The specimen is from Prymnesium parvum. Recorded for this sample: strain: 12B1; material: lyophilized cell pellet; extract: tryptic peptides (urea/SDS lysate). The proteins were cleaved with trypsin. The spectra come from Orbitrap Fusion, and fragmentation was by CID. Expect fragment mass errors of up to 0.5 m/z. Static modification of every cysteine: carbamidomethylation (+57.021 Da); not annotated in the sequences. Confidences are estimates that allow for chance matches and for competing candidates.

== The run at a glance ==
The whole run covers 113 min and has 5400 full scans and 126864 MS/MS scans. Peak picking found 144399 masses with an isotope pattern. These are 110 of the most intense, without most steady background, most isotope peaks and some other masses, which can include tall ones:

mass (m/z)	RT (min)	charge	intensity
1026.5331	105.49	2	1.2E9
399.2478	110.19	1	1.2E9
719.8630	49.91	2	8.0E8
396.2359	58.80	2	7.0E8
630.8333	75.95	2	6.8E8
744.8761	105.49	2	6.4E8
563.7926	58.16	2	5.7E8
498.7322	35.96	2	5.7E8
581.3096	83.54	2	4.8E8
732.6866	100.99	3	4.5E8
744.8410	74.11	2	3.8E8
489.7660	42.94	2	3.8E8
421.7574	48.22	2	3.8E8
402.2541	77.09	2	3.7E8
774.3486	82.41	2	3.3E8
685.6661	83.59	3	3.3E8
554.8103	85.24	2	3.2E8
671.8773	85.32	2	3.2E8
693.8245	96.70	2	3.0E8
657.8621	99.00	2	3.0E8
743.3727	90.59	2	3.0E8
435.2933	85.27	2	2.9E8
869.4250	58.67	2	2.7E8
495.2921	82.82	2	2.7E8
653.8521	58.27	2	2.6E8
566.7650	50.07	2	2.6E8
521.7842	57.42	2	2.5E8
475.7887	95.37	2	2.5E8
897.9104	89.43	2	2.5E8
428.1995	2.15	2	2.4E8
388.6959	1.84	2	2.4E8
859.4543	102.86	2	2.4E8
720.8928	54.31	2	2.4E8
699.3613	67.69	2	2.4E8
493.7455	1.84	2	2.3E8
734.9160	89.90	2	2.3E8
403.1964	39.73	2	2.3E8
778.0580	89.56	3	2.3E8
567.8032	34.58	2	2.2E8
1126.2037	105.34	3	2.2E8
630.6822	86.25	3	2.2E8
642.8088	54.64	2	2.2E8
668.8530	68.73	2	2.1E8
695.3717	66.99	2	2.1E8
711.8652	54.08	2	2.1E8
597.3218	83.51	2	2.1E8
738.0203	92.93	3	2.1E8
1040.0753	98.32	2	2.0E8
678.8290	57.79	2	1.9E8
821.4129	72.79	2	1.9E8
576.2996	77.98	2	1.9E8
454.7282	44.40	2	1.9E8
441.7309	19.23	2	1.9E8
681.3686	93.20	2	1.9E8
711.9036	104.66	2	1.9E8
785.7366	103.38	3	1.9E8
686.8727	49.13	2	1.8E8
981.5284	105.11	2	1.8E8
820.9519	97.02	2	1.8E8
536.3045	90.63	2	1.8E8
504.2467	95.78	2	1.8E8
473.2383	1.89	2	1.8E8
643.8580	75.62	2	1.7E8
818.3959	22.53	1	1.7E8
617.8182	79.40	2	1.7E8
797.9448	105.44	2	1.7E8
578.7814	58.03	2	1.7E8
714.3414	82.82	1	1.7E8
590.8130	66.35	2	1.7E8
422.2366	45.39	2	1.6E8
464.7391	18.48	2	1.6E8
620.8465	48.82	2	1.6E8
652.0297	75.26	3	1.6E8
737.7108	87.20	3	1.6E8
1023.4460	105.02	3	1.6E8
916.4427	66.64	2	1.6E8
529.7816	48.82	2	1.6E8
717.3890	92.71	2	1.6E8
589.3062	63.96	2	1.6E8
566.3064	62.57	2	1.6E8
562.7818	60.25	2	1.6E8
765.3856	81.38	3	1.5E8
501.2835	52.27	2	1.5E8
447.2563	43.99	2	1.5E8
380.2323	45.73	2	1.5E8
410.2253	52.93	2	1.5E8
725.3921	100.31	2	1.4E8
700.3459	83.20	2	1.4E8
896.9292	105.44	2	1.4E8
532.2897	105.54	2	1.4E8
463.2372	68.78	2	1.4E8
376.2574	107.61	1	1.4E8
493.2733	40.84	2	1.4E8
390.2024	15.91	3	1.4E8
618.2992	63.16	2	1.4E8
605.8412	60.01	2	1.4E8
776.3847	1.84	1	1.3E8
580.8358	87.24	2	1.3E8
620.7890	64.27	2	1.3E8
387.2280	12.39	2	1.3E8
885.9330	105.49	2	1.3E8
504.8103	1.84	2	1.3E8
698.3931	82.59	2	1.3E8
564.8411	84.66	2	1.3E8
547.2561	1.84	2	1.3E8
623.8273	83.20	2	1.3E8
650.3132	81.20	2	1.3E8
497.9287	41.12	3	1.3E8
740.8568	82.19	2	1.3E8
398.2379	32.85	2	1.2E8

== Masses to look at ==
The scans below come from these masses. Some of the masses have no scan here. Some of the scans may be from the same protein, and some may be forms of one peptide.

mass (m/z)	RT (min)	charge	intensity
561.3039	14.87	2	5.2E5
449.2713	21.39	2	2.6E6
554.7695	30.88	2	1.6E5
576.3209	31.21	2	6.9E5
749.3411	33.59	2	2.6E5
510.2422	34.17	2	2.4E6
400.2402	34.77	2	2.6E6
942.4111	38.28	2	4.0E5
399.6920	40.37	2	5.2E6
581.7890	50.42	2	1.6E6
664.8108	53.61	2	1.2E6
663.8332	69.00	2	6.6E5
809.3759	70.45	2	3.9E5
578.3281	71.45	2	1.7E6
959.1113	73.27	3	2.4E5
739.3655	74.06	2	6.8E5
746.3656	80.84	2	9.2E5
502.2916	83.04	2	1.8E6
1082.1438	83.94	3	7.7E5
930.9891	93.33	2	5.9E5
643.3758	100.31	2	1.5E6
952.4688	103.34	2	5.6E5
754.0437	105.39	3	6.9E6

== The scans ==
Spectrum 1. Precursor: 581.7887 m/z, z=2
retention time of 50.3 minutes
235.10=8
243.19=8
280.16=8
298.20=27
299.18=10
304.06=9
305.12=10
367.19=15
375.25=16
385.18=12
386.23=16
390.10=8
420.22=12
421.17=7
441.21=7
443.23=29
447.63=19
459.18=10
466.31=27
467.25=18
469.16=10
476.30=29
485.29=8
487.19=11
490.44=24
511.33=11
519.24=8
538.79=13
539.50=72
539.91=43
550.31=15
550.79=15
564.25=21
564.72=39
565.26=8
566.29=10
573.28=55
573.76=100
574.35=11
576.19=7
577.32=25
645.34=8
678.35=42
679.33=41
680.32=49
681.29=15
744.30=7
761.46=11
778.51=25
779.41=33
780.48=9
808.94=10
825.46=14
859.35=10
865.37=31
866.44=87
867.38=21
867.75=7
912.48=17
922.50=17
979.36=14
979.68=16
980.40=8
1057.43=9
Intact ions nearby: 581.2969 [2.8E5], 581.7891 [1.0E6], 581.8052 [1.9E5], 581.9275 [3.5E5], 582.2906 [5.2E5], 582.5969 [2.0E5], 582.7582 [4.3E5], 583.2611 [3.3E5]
Potential peptides:
1. SPISVCVDASK (near certain, 99%)
Explained peaks: 280.16: b3-H2O, 298.20: b3, 305.12: y3, 367.19: b4-H2O, 385.18: b4, 420.22: y4, 466.31: b5-H2O, 519.24: y5, 573.28: prec-H2O 2+, 573.76: prec-NH3 2+, 679.33: y6, 778.51: y7, 865.37: y8

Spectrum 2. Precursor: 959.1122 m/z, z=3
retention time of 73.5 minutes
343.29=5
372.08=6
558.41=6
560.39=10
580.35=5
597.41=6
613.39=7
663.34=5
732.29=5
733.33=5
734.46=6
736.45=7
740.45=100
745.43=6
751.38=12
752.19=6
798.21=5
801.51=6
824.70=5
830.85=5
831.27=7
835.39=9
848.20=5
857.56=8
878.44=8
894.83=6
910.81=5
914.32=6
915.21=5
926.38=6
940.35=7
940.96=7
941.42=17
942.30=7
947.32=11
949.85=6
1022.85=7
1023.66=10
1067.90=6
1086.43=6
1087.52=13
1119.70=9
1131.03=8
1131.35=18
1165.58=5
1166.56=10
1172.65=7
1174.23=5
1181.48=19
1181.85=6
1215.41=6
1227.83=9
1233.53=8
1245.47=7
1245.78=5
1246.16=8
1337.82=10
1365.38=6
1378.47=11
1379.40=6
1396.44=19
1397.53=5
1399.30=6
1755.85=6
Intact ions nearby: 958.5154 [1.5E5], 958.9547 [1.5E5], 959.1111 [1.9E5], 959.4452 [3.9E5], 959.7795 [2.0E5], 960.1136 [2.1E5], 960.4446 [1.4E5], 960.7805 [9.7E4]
Potential peptides:
1. SNALQTSEESEGYPGPMGGMGARPQPVK (very likely, 90%)
Explained peaks: 343.29: y3, 663.34: y13 2+, 740.45: y15 2+, 831.27: b8, 835.39: y8-NH3, 947.32: b19 2+, 1022.85: y20 2+, 1087.52: y21 2+, 1131.35: y22 2+, 1181.48: y23 2+, 1215.41: b12-H2O, 1233.53: b12, 1245.47: y24 2+, 1337.82: y26 2+, 1378.47: b13-H2O, 1396.44: b13, 1397.53: b13 isotope

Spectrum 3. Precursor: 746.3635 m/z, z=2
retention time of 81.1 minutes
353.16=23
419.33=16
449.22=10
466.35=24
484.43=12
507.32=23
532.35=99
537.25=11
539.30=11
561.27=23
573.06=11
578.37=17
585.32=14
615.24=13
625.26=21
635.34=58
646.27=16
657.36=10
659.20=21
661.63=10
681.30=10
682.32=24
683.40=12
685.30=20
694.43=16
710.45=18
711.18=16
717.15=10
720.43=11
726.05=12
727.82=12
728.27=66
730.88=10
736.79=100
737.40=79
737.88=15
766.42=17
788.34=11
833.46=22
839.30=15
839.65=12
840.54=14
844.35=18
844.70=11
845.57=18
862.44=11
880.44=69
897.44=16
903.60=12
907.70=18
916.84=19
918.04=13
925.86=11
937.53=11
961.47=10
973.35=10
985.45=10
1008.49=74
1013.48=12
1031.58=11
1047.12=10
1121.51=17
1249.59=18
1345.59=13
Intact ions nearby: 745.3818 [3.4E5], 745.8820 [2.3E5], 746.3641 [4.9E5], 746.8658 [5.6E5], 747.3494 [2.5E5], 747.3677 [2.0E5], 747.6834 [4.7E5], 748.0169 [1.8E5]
Potential peptides:
1. EIGALQNMGACLSK (near certain, 99%)
Explained peaks: 353.16: b4-H2O, 466.35: b5-H2O, 484.43: b5, 507.32: y4, 561.27: y5-NH3 or y10 2+, 578.37: y5, 635.34: y6, 737.40: prec-H2O 2+, 766.42: y7, 862.44: y8-H2O, 880.44: y8, 897.44: b9-NH3, 985.45: b10, 1008.49: y9, 1121.51: y10, 1249.59: y12, 1345.59: b13

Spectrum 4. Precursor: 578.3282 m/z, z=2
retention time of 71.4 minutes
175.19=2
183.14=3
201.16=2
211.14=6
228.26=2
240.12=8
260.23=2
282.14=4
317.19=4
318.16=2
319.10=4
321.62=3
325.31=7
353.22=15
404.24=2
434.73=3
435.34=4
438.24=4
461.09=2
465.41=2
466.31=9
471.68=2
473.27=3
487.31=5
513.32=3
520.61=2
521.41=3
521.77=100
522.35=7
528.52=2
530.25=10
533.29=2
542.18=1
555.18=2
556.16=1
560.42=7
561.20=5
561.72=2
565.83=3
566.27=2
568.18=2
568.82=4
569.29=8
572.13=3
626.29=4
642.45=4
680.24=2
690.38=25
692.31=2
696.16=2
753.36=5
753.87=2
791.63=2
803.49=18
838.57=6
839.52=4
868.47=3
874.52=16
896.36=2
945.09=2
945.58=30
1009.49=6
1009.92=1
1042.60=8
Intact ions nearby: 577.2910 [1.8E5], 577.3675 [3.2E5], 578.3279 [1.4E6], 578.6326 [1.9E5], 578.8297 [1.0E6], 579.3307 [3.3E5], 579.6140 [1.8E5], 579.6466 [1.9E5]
Potential peptides:
1. IPAALCGGVGLK (near certain, 99%)
Explained peaks: 183.14: a2, 211.14: b2, 260.23: y2, 282.14: b3, 317.19: y3, 325.31: a4, 353.22: b4, 466.31: b5, 513.32: y6-NH3, 521.77: y11 2+, 530.25: y6, 569.29: prec-H2O 2+, 626.29: b6, 690.38: y7, 803.49: y8, 868.47: a10, 874.52: y9, 896.36: b10, 945.58: y10, 1009.49: b11, 1042.60: y11

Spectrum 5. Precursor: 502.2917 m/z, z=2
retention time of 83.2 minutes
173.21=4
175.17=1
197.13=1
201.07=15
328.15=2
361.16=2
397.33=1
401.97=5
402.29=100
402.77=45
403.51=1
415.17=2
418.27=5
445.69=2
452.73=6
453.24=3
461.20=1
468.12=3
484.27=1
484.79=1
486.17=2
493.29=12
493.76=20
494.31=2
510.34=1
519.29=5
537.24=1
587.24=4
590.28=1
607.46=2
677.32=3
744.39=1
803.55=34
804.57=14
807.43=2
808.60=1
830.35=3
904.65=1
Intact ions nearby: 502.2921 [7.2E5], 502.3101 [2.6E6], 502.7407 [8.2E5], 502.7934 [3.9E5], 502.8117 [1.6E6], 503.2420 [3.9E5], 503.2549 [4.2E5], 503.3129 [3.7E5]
Potential peptides:
1. VPAFEVTKL (very likely, 90%)
Explained peaks: 452.73: y8 2+, 493.29: prec-H2O 2+

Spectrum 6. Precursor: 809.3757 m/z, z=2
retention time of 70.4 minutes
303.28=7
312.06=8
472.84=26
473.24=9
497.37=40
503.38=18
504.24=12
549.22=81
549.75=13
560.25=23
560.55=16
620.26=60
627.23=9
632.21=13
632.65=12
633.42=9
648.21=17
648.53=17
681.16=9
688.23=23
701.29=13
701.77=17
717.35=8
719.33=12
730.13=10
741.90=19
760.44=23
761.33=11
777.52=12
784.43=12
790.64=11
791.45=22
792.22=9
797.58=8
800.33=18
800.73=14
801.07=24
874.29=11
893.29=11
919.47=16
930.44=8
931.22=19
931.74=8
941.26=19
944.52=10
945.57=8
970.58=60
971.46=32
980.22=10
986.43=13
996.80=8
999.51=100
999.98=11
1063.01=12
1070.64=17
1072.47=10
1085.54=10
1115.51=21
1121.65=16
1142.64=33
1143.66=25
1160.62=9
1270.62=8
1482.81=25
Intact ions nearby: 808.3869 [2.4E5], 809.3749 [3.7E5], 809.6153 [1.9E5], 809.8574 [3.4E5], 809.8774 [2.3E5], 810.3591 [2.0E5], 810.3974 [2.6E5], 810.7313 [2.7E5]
Potential peptides:
1. SEMQGDPLQESLQR (near certain, 99%)
Explained peaks: 303.28: y2, 503.38: y4, 620.26: a6, 648.21: b6, 701.29: y12 2+, 717.35: a7, 760.44: y6, 761.33: y6 isotope, 800.33: prec-H2O 2+, 970.58: y8, 971.46: y8 isotope, 986.43: b9, 1085.54: y9, 1115.51: b10, 1142.64: y10, 1143.66: y10 isotope, 1270.62: y11

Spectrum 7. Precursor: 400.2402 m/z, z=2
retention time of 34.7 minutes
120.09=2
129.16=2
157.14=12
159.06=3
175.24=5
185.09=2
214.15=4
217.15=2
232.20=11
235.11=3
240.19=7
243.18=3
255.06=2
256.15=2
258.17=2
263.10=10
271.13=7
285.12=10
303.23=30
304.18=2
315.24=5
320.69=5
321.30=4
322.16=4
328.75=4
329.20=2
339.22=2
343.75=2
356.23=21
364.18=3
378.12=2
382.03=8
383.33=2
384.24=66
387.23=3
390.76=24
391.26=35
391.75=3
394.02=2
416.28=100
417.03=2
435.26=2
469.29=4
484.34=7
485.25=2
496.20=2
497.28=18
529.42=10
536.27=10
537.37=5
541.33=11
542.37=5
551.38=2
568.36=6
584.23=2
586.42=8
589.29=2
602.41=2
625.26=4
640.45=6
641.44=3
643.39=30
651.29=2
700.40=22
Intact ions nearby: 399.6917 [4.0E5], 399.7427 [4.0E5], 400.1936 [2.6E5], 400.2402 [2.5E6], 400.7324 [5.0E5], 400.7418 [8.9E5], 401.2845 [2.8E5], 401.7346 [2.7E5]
Potential peptides:
1. VGGGIIAGR (near certain, 99%)
Explained peaks: 129.16: a2, 157.14: b2, 175.24: y1, 232.20: y2, 243.18: a4, 271.13: b4, 285.12: y3-H2O, 303.23: y3, 356.23: a5, 384.24: b5, 391.26: prec-H2O 2+, 416.28: y4, 469.29: a6, 497.28: b6, 529.42: y5, 568.36: b7, 586.42: y6, 643.39: y7, 700.40: y8

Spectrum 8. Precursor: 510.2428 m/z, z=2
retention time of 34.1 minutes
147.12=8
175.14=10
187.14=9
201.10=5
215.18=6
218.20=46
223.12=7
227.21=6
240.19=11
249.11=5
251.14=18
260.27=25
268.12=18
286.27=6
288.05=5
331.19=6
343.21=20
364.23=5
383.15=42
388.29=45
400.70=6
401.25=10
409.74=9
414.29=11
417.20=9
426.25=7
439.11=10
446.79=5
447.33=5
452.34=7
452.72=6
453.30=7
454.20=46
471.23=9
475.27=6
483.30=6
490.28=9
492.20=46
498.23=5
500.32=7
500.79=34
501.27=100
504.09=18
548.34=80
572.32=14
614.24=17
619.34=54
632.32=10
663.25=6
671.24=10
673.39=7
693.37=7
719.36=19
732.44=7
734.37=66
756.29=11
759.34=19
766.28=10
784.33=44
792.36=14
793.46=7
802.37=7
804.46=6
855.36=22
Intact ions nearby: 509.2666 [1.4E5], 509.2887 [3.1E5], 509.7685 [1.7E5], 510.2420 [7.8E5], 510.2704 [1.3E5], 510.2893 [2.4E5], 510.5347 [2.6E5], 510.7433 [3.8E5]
Potential peptides:
1. EGVDACGIAK (near certain, 99%)
Explained peaks: 147.12: y1, 187.14: b2, 201.10: y2-NH3, 218.20: y2, 268.12: b3-H2O, 286.27: b3, 331.19: y3, 383.15: b4-H2O, 388.29: y4, 401.25: b4, 417.20: y8 2+, 454.20: b5-H2O, 501.27: prec-H2O 2+, 548.34: y5, 614.24: b6-H2O, 619.34: y6, 632.32: b6, 671.24: b7-H2O, 734.37: y7, 784.33: b8-H2O, 802.37: b8, 855.36: b9-H2O

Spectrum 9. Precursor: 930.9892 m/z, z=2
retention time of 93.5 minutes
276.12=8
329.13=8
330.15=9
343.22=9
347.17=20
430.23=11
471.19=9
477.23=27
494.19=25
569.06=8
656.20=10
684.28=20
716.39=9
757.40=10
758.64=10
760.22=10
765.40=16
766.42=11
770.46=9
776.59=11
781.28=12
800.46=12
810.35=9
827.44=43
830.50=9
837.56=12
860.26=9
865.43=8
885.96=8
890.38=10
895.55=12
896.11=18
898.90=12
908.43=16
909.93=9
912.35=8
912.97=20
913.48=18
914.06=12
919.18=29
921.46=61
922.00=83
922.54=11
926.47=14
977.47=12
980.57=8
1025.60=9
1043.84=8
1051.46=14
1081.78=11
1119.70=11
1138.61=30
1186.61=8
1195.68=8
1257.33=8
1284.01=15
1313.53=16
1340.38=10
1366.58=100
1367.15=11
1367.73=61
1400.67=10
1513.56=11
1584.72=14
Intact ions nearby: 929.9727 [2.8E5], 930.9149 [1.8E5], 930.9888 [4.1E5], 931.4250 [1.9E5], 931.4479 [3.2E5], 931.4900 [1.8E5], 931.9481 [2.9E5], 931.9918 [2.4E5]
Potential peptides:
1. QFSSSSVLVVGNPEAALR (very likely, 90%)
Explained peaks: 276.12: b2, 430.23: y4, 656.20: y6, 770.46: y7, 810.35: y8-NH3, 827.44: y8, 908.43: y9-H2O, 922.00: prec-H2O 2+, 926.47: y9, 1025.60: y10, 1138.61: y11

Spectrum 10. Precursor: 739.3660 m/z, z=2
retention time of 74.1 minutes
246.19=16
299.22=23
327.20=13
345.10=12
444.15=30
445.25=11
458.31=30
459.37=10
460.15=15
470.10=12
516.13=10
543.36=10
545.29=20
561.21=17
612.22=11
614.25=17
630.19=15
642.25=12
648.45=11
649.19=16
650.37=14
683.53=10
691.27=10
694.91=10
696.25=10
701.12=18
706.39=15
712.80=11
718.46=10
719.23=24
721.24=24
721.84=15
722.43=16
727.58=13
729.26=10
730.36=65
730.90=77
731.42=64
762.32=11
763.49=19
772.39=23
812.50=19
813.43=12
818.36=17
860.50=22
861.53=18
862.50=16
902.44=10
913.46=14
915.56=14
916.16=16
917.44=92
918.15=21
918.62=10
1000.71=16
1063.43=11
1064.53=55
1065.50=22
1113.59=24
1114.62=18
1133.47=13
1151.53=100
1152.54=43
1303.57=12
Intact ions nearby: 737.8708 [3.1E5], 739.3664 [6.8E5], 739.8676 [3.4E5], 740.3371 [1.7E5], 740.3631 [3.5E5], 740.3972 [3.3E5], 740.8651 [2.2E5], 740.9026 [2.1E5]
Potential peptides:
1. LGGVSFGEGEEAVAR (near certain, 99%)
Explained peaks: 246.19: y2, 299.22: a4, 327.20: b4, 345.10: y3, 543.36: b6-H2O, 545.29: y5, 561.21: b6, 729.26: b8-H2O, 730.36: prec-H2O 2+, 860.50: y8, 917.44: y9, 1064.53: y10, 1065.50: y10 isotope, 1133.47: b12, 1151.53: y11, 1152.54: y11 isotope, 1303.57: b14

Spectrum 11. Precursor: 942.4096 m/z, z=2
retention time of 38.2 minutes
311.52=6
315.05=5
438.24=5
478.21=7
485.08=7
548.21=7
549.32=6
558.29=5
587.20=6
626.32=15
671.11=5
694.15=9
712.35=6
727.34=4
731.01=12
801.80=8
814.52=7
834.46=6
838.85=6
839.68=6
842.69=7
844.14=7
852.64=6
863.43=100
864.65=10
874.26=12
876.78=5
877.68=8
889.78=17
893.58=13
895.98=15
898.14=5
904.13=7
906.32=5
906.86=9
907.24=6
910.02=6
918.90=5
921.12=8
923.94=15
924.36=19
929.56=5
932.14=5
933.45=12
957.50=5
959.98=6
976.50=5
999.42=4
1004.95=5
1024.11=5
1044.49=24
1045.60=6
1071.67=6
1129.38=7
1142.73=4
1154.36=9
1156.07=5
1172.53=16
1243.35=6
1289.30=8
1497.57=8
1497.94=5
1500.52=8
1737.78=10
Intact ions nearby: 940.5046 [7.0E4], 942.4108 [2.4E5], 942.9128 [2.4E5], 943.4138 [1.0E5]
Potential peptides:
1. SAPQEQAQDDSTSSTGFK (near certain, 99%)
Explained peaks: 626.32: y6, 712.35: b7, 727.34: y7, 814.52: y8, 863.43: y16 2+, 929.56: y9, 933.45: prec-H2O 2+, 1044.49: y10, 1045.60: y10 isotope, 1172.53: y11, 1500.52: y14, 1737.78: b17

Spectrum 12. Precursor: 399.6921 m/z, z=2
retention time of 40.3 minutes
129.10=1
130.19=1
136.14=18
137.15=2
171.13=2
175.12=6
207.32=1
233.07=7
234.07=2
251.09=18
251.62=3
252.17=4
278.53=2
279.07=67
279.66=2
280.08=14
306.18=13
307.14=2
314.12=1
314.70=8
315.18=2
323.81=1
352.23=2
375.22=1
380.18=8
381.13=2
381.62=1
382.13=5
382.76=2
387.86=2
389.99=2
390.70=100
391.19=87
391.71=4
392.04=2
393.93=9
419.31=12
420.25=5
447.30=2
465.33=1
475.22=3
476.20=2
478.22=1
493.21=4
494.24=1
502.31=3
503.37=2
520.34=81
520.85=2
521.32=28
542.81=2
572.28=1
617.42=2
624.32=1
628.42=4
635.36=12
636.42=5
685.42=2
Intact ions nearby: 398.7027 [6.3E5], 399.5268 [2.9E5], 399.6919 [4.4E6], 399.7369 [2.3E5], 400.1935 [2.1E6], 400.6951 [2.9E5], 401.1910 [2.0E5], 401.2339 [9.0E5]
Potential peptides: no reliable match

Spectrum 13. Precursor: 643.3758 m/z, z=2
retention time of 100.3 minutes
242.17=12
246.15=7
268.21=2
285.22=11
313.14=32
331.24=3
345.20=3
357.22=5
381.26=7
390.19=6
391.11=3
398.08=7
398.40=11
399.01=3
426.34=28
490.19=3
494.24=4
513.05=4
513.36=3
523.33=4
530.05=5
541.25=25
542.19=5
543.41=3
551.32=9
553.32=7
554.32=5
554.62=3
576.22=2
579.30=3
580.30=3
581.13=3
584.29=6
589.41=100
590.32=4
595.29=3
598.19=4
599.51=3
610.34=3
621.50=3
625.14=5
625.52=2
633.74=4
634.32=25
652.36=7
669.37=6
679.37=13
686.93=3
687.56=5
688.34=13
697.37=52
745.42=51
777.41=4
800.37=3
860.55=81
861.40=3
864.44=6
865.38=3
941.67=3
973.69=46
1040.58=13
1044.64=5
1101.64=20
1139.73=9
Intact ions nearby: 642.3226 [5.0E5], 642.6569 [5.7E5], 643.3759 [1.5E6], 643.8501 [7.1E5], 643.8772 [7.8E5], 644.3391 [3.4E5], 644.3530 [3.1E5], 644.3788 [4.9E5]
Potential peptides:
1. ALGALDGVPFVVK (near certain, 99%)
Explained peaks: 242.17: b3, 246.15: y2, 285.22: a4, 313.14: b4, 345.20: y3, 398.40: a5, 426.34: b5, 513.36: a6, 523.33: b6-H2O, 541.25: b6, 542.19: b6 isotope, 551.32: y11 2+, 580.30: b7-H2O, 589.41: y5, 590.32: y5 isotope, 634.32: prec-H2O 2+, 669.37: a8, 679.37: b8-H2O, 688.34: y6, 697.37: b8, 745.42: y7, 860.55: y8, 861.40: y8 isotope, 973.69: y9, 1040.58: b11, 1044.64: y10, 1101.64: y11, 1139.73: b12

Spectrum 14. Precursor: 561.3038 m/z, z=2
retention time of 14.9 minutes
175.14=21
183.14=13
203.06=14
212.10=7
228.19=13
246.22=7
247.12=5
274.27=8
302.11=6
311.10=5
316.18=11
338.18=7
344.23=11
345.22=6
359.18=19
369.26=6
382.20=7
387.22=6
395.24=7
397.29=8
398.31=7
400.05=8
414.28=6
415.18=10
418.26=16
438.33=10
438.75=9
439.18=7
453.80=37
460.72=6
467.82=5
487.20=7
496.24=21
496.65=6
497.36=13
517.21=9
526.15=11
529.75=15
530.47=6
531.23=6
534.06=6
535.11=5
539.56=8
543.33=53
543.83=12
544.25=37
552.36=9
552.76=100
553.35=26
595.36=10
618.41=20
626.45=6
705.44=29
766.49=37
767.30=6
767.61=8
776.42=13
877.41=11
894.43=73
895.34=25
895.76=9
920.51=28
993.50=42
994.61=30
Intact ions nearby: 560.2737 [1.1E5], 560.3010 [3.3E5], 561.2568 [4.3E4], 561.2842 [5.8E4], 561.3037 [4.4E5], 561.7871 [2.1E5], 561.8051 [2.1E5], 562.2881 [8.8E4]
Potential peptides:
1. KVQGNVTYGR (near certain, 99%)
Explained peaks: 175.14: y1, 228.19: b2, 338.18: b3-H2O, 496.24: y4, 552.36: prec-H2O 2+, 595.36: y5, 626.45: b6, 766.49: y7, 767.30: y7 isotope, 877.41: y8-NH3, 894.43: y8, 895.34: y8 isotope, 993.50: y9, 994.61: y9 isotope

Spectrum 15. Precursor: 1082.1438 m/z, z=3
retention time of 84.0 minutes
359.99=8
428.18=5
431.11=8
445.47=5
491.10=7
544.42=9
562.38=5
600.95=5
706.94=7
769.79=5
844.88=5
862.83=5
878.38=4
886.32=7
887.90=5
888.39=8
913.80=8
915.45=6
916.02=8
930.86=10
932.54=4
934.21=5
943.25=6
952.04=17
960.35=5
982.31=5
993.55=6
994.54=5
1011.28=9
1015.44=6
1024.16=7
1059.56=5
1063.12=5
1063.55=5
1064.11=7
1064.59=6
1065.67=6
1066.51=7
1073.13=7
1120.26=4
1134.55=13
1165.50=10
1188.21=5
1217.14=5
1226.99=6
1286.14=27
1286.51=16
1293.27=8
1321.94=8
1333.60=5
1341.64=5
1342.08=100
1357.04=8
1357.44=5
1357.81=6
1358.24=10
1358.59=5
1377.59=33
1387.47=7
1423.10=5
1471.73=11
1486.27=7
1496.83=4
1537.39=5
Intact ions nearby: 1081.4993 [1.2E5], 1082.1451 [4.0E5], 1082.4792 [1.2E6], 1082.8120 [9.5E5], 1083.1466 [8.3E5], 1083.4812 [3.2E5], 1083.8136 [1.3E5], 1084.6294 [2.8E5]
Potential peptides:
1. LYTLAPQQIVSCDHTDMGCNGGNTETAYK (very likely, 90%)
Explained peaks: 359.99: b3-H2O, 544.42: b5-H2O, 562.38: b5, 878.38: y16 2+, 915.45: b8, 1059.56: y19 2+, 1165.50: y21 2+, 1293.27: y23 2+, 1342.08: y24 2+, 1377.59: y25 2+, 1471.73: b13-H2O

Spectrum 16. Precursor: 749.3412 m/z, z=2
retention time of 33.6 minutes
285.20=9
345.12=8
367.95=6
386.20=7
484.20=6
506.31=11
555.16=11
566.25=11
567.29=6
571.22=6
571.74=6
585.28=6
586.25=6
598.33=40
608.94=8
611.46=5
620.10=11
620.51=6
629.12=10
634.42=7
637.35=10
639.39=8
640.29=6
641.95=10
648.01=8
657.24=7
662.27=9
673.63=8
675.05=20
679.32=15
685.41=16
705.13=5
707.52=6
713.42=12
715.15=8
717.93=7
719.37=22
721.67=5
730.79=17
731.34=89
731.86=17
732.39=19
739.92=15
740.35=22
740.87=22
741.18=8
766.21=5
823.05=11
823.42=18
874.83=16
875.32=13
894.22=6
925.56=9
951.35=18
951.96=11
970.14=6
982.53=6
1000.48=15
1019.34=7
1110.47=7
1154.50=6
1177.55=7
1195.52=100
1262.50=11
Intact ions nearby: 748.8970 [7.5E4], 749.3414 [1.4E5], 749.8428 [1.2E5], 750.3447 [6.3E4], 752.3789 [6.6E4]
Potential peptides:
1. SSQPFGAGEASSSGTK (near certain, 99%)
Explained peaks: 285.20: b3-H2O, 566.25: y6, 586.25: b6-H2O, 598.33: y13 2+, 637.35: y7, 657.24: b7-H2O, 662.27: y14 2+, 675.05: b7, 715.15: b8-NH3, 740.35: prec-H2O 2+, 766.21: y8, 823.42: y9, 894.22: y10, 951.35: y11, 1019.34: b11, 1177.55: y13-H2O, 1195.52: y13

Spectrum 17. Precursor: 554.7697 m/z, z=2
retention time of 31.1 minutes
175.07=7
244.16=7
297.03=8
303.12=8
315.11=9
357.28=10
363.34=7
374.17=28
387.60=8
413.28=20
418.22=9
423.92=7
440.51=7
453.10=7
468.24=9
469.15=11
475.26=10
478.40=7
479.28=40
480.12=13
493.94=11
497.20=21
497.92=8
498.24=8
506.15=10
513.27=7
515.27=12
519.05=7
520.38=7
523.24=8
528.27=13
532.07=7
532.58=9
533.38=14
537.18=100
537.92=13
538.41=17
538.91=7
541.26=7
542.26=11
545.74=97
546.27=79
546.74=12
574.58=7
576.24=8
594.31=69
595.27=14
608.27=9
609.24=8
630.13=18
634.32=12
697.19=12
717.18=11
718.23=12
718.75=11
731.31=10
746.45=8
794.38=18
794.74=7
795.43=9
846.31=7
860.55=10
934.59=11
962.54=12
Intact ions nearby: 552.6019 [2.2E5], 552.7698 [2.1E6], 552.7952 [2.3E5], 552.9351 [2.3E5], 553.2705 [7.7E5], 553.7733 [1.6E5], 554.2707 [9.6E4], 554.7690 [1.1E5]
Potential peptides:
1. EGQSLGYAQR (near certain, 99%)
Explained peaks: 175.07: y1, 297.03: b3-H2O, 303.12: y2, 315.11: b3, 374.17: y3, 497.20: b5-H2O, 515.27: b5, 520.38: y4-NH3, 537.18: y4, 545.74: prec-H2O 2+, 576.24: y5-H2O, 594.31: y5, 595.27: y5 isotope, 718.23: b7-NH3, 794.38: y7

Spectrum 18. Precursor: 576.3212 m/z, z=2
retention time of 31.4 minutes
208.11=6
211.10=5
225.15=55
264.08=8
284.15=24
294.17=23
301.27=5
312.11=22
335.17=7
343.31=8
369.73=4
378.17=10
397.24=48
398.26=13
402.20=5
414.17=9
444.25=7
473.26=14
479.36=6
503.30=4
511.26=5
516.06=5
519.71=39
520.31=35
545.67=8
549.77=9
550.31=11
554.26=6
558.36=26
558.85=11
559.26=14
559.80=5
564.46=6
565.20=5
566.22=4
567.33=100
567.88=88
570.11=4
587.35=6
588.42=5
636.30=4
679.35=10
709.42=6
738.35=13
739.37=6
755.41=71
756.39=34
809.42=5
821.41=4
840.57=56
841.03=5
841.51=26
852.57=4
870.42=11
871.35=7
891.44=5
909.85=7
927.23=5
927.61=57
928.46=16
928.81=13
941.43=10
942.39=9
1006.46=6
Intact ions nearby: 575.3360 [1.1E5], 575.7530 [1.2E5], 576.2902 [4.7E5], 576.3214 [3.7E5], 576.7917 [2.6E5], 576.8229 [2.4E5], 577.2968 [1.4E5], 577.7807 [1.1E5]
Potential peptides:
1. SHSPSVLTPVK (very likely, 95%)
Explained peaks: 225.15: b2, 284.15: a3, 294.17: b3-H2O, 312.11: b3, 343.31: y3, 444.25: y4, 567.33: prec-H2O 2+, 809.42: b8, 840.57: y8, 927.61: y9, 928.46: y9 isotope

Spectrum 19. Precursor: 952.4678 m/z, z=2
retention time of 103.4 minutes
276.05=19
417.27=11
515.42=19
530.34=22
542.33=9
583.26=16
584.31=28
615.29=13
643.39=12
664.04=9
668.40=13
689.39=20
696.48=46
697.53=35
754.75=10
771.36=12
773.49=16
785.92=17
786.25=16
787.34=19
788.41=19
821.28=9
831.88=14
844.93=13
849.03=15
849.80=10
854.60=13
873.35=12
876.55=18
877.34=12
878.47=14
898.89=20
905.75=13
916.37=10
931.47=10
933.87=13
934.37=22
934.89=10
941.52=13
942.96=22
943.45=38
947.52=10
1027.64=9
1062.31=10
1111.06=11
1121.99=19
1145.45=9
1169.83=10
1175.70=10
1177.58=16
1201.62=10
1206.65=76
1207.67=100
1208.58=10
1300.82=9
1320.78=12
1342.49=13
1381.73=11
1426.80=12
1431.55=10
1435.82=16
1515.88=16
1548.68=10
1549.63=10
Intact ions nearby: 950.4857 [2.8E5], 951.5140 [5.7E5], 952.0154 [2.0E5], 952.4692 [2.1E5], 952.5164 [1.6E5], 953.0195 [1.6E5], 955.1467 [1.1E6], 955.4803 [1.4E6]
Potential peptides:
1. QLFGENEDEAQLLLER (very likely, 90%)
Explained peaks: 417.27: y3, 530.34: y4, 643.39: y5, 689.39: b6, 771.36: y6, 831.88: y14 2+, 916.37: b8-NH3, 943.45: prec-H2O 2+, 1062.31: b9, 1515.88: y13

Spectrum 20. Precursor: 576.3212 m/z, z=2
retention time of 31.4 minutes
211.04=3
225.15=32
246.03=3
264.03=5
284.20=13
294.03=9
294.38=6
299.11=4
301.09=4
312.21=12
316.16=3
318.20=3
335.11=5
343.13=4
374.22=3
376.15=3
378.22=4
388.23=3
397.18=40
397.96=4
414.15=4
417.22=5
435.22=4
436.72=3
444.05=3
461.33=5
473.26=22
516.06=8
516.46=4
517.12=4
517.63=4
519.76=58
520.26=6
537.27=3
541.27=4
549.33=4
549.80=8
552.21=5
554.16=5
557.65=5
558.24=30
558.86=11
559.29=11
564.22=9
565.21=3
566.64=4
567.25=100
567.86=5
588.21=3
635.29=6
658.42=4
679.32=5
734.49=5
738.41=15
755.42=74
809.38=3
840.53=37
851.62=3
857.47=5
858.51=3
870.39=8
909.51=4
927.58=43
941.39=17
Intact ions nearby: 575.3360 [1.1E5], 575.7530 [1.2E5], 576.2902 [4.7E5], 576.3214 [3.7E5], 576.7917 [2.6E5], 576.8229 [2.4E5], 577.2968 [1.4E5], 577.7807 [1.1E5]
The same precursor as scan 18 and at about the same time. Recurring here: that scan's b2, b3, b8, y8 and y9.
Potential peptides:
1. SHSPSVLTPVK (near certain, 99%)
Explained peaks: 225.15: b2, 284.20: a3, 294.03: b3-H2O, 312.21: b3, 567.25: prec-H2O 2+, 809.38: b8, 840.53: y8, 909.51: y9-H2O, 927.58: y9

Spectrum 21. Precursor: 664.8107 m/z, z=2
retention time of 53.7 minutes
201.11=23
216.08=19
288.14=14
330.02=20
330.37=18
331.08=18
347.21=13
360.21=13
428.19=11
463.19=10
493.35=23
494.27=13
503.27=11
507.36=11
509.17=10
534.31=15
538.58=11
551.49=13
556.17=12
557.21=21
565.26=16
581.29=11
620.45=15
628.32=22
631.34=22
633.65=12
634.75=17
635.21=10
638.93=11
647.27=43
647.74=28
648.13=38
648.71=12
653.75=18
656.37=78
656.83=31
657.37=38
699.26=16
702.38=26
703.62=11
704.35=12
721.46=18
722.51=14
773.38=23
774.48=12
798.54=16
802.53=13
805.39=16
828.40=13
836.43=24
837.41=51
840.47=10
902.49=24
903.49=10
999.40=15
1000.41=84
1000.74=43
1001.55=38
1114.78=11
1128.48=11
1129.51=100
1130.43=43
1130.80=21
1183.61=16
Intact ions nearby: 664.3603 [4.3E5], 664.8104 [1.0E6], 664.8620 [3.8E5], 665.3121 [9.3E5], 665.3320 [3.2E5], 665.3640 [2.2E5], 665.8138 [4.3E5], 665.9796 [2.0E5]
Potential peptides:
1. SIEYDSTADSIK (near certain, 99%)
Explained peaks: 201.11: b2, 330.02: b3, 347.21: y3, 493.35: b4, 704.35: y7-NH3, 721.46: y7, 836.43: y8, 999.40: y9, 1128.48: y10

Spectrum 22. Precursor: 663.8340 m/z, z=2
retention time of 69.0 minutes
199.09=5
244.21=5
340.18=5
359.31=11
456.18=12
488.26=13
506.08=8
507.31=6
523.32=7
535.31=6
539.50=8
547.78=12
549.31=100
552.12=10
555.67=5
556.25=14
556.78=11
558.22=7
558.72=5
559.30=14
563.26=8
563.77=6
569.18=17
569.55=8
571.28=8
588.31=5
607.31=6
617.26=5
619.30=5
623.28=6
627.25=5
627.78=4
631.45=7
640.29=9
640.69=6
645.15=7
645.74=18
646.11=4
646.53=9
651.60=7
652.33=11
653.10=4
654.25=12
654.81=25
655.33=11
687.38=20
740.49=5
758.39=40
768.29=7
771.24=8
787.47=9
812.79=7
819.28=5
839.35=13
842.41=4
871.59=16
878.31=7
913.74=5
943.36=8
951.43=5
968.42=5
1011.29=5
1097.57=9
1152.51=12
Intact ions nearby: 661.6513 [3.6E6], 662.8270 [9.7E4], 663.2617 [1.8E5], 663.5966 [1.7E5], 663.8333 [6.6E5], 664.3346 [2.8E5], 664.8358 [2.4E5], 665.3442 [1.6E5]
Potential peptides:
1. DNPEIAQAEALR (near certain, 99%)
Explained peaks: 359.31: y3, 456.18: b4, 488.26: y4, 549.31: y10 2+, 552.12: b5-NH3, 559.30: y5, 569.18: b5, 623.28: b6-NH3, 640.29: b6, 654.81: prec-H2O 2+, 687.38: y6, 758.39: y7, 768.29: b7, 839.35: b8, 871.59: y8, 951.43: b9-NH3, 968.42: b9, 1097.57: y10, 1152.51: b11

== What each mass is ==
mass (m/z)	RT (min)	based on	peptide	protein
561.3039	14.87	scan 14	KVQGNVTYGR	Uncharacterized protein (A0AB34JM08)
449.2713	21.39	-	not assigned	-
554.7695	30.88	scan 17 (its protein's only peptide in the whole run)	EGQSLGYAQR	Nucleoside diphosphate kinase-like domain-containing protein (A0AB34JIX4) (rests on one peptide)
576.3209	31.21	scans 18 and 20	SHSPSVLTPVK	Uncharacterized protein (A0AB34JQL5)
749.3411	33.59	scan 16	SSQPFGAGEASSSGTK	PPM-type phosphatase domain-containing protein (A0AB34JIH8)
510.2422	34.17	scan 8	EGVDACGIAK	Uncharacterized protein (A0AB34JQL5)
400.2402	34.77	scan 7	VGGGIIAGR	Uncharacterized protein (A0AB34JM08)
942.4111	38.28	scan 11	SAPQEQAQDDSTSSTGFK	Uncharacterized protein (A0AB34IAV8)
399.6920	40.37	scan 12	not assigned	-
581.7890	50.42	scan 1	SPISVCVDASK	Uncharacterized protein (A0AB34JQL5)
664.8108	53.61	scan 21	SIEYDSTADSIK	Uncharacterized protein (A0AB34JQL5)
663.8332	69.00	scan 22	DNPEIAQAEALR	CHAT domain-containing protein (A0AB34J4N6)
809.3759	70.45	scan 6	SEMQGDPLQESLQR	CHAT domain-containing protein (A0AB34J4N6)
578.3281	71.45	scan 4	IPAALCGGVGLK	Amidase domain-containing protein (A0AB34IWW5)
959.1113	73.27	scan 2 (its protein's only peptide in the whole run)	SNALQTSEESEGYPGPMGGMGARPQPVK	Uncharacterized protein (A0AB34JJ15) (rests on one peptide)
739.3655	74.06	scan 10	LGGVSFGEGEEAVAR	Uncharacterized protein (A0AB34IAV8)
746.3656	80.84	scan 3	EIGALQNMGACLSK	CHAT domain-containing protein (A0AB34J4N6)
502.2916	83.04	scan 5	VPAFEVTKL	Uncharacterized protein (A0AB34JM08)
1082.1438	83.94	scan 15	LYTLAPQQIVSCDHTDMGCNGGNTETAYK	Uncharacterized protein (A0AB34JQL5)
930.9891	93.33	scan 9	QFSSSSVLVVGNPEAALR	CHAT domain-containing protein (A0AB34J4N6)
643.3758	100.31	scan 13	ALGALDGVPFVVK	Amidase domain-containing protein (A0AB34IWW5)
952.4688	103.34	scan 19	QLFGENEDEAQLLLER	Uncharacterized protein (A0AB34IAV8)
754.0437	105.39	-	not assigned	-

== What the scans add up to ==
- Scans 1, 8, 15, 18, 20 and 21: 5 peptides of Uncharacterized protein (AB1Y20_019146, A0AB34JQL5). These scans cover residues 96-107, 232-242, 270-298, 358-368 and 421-430 of its 447 residues.
- Scans 3, 6, 9 and 22: 4 peptides of CHAT domain-containing protein (AB1Y20_005599, A0AB34J4N6). These scans cover residues 72-85, 119-132, 693-710 and 871-882 of its 914 residues.
- Scans 4 and 13: 2 peptides of Amidase domain-containing protein (AB1Y20_004593, A0AB34IWW5). These scans cover residues 187-199 and 306-317 of its 607 residues.
- Scans 5, 7 and 14: 3 peptides of Uncharacterized protein (AB1Y20_017930, A0AB34JM08). These scans cover residues 182-190, 325-334 and 352-360 of its 360 residues.
- Scans 10, 11 and 19: 3 peptides of Uncharacterized protein (AB1Y20_016518, A0AB34IAV8). These scans cover residues 269-283, 532-547 and 827-844 of its 1621 residues.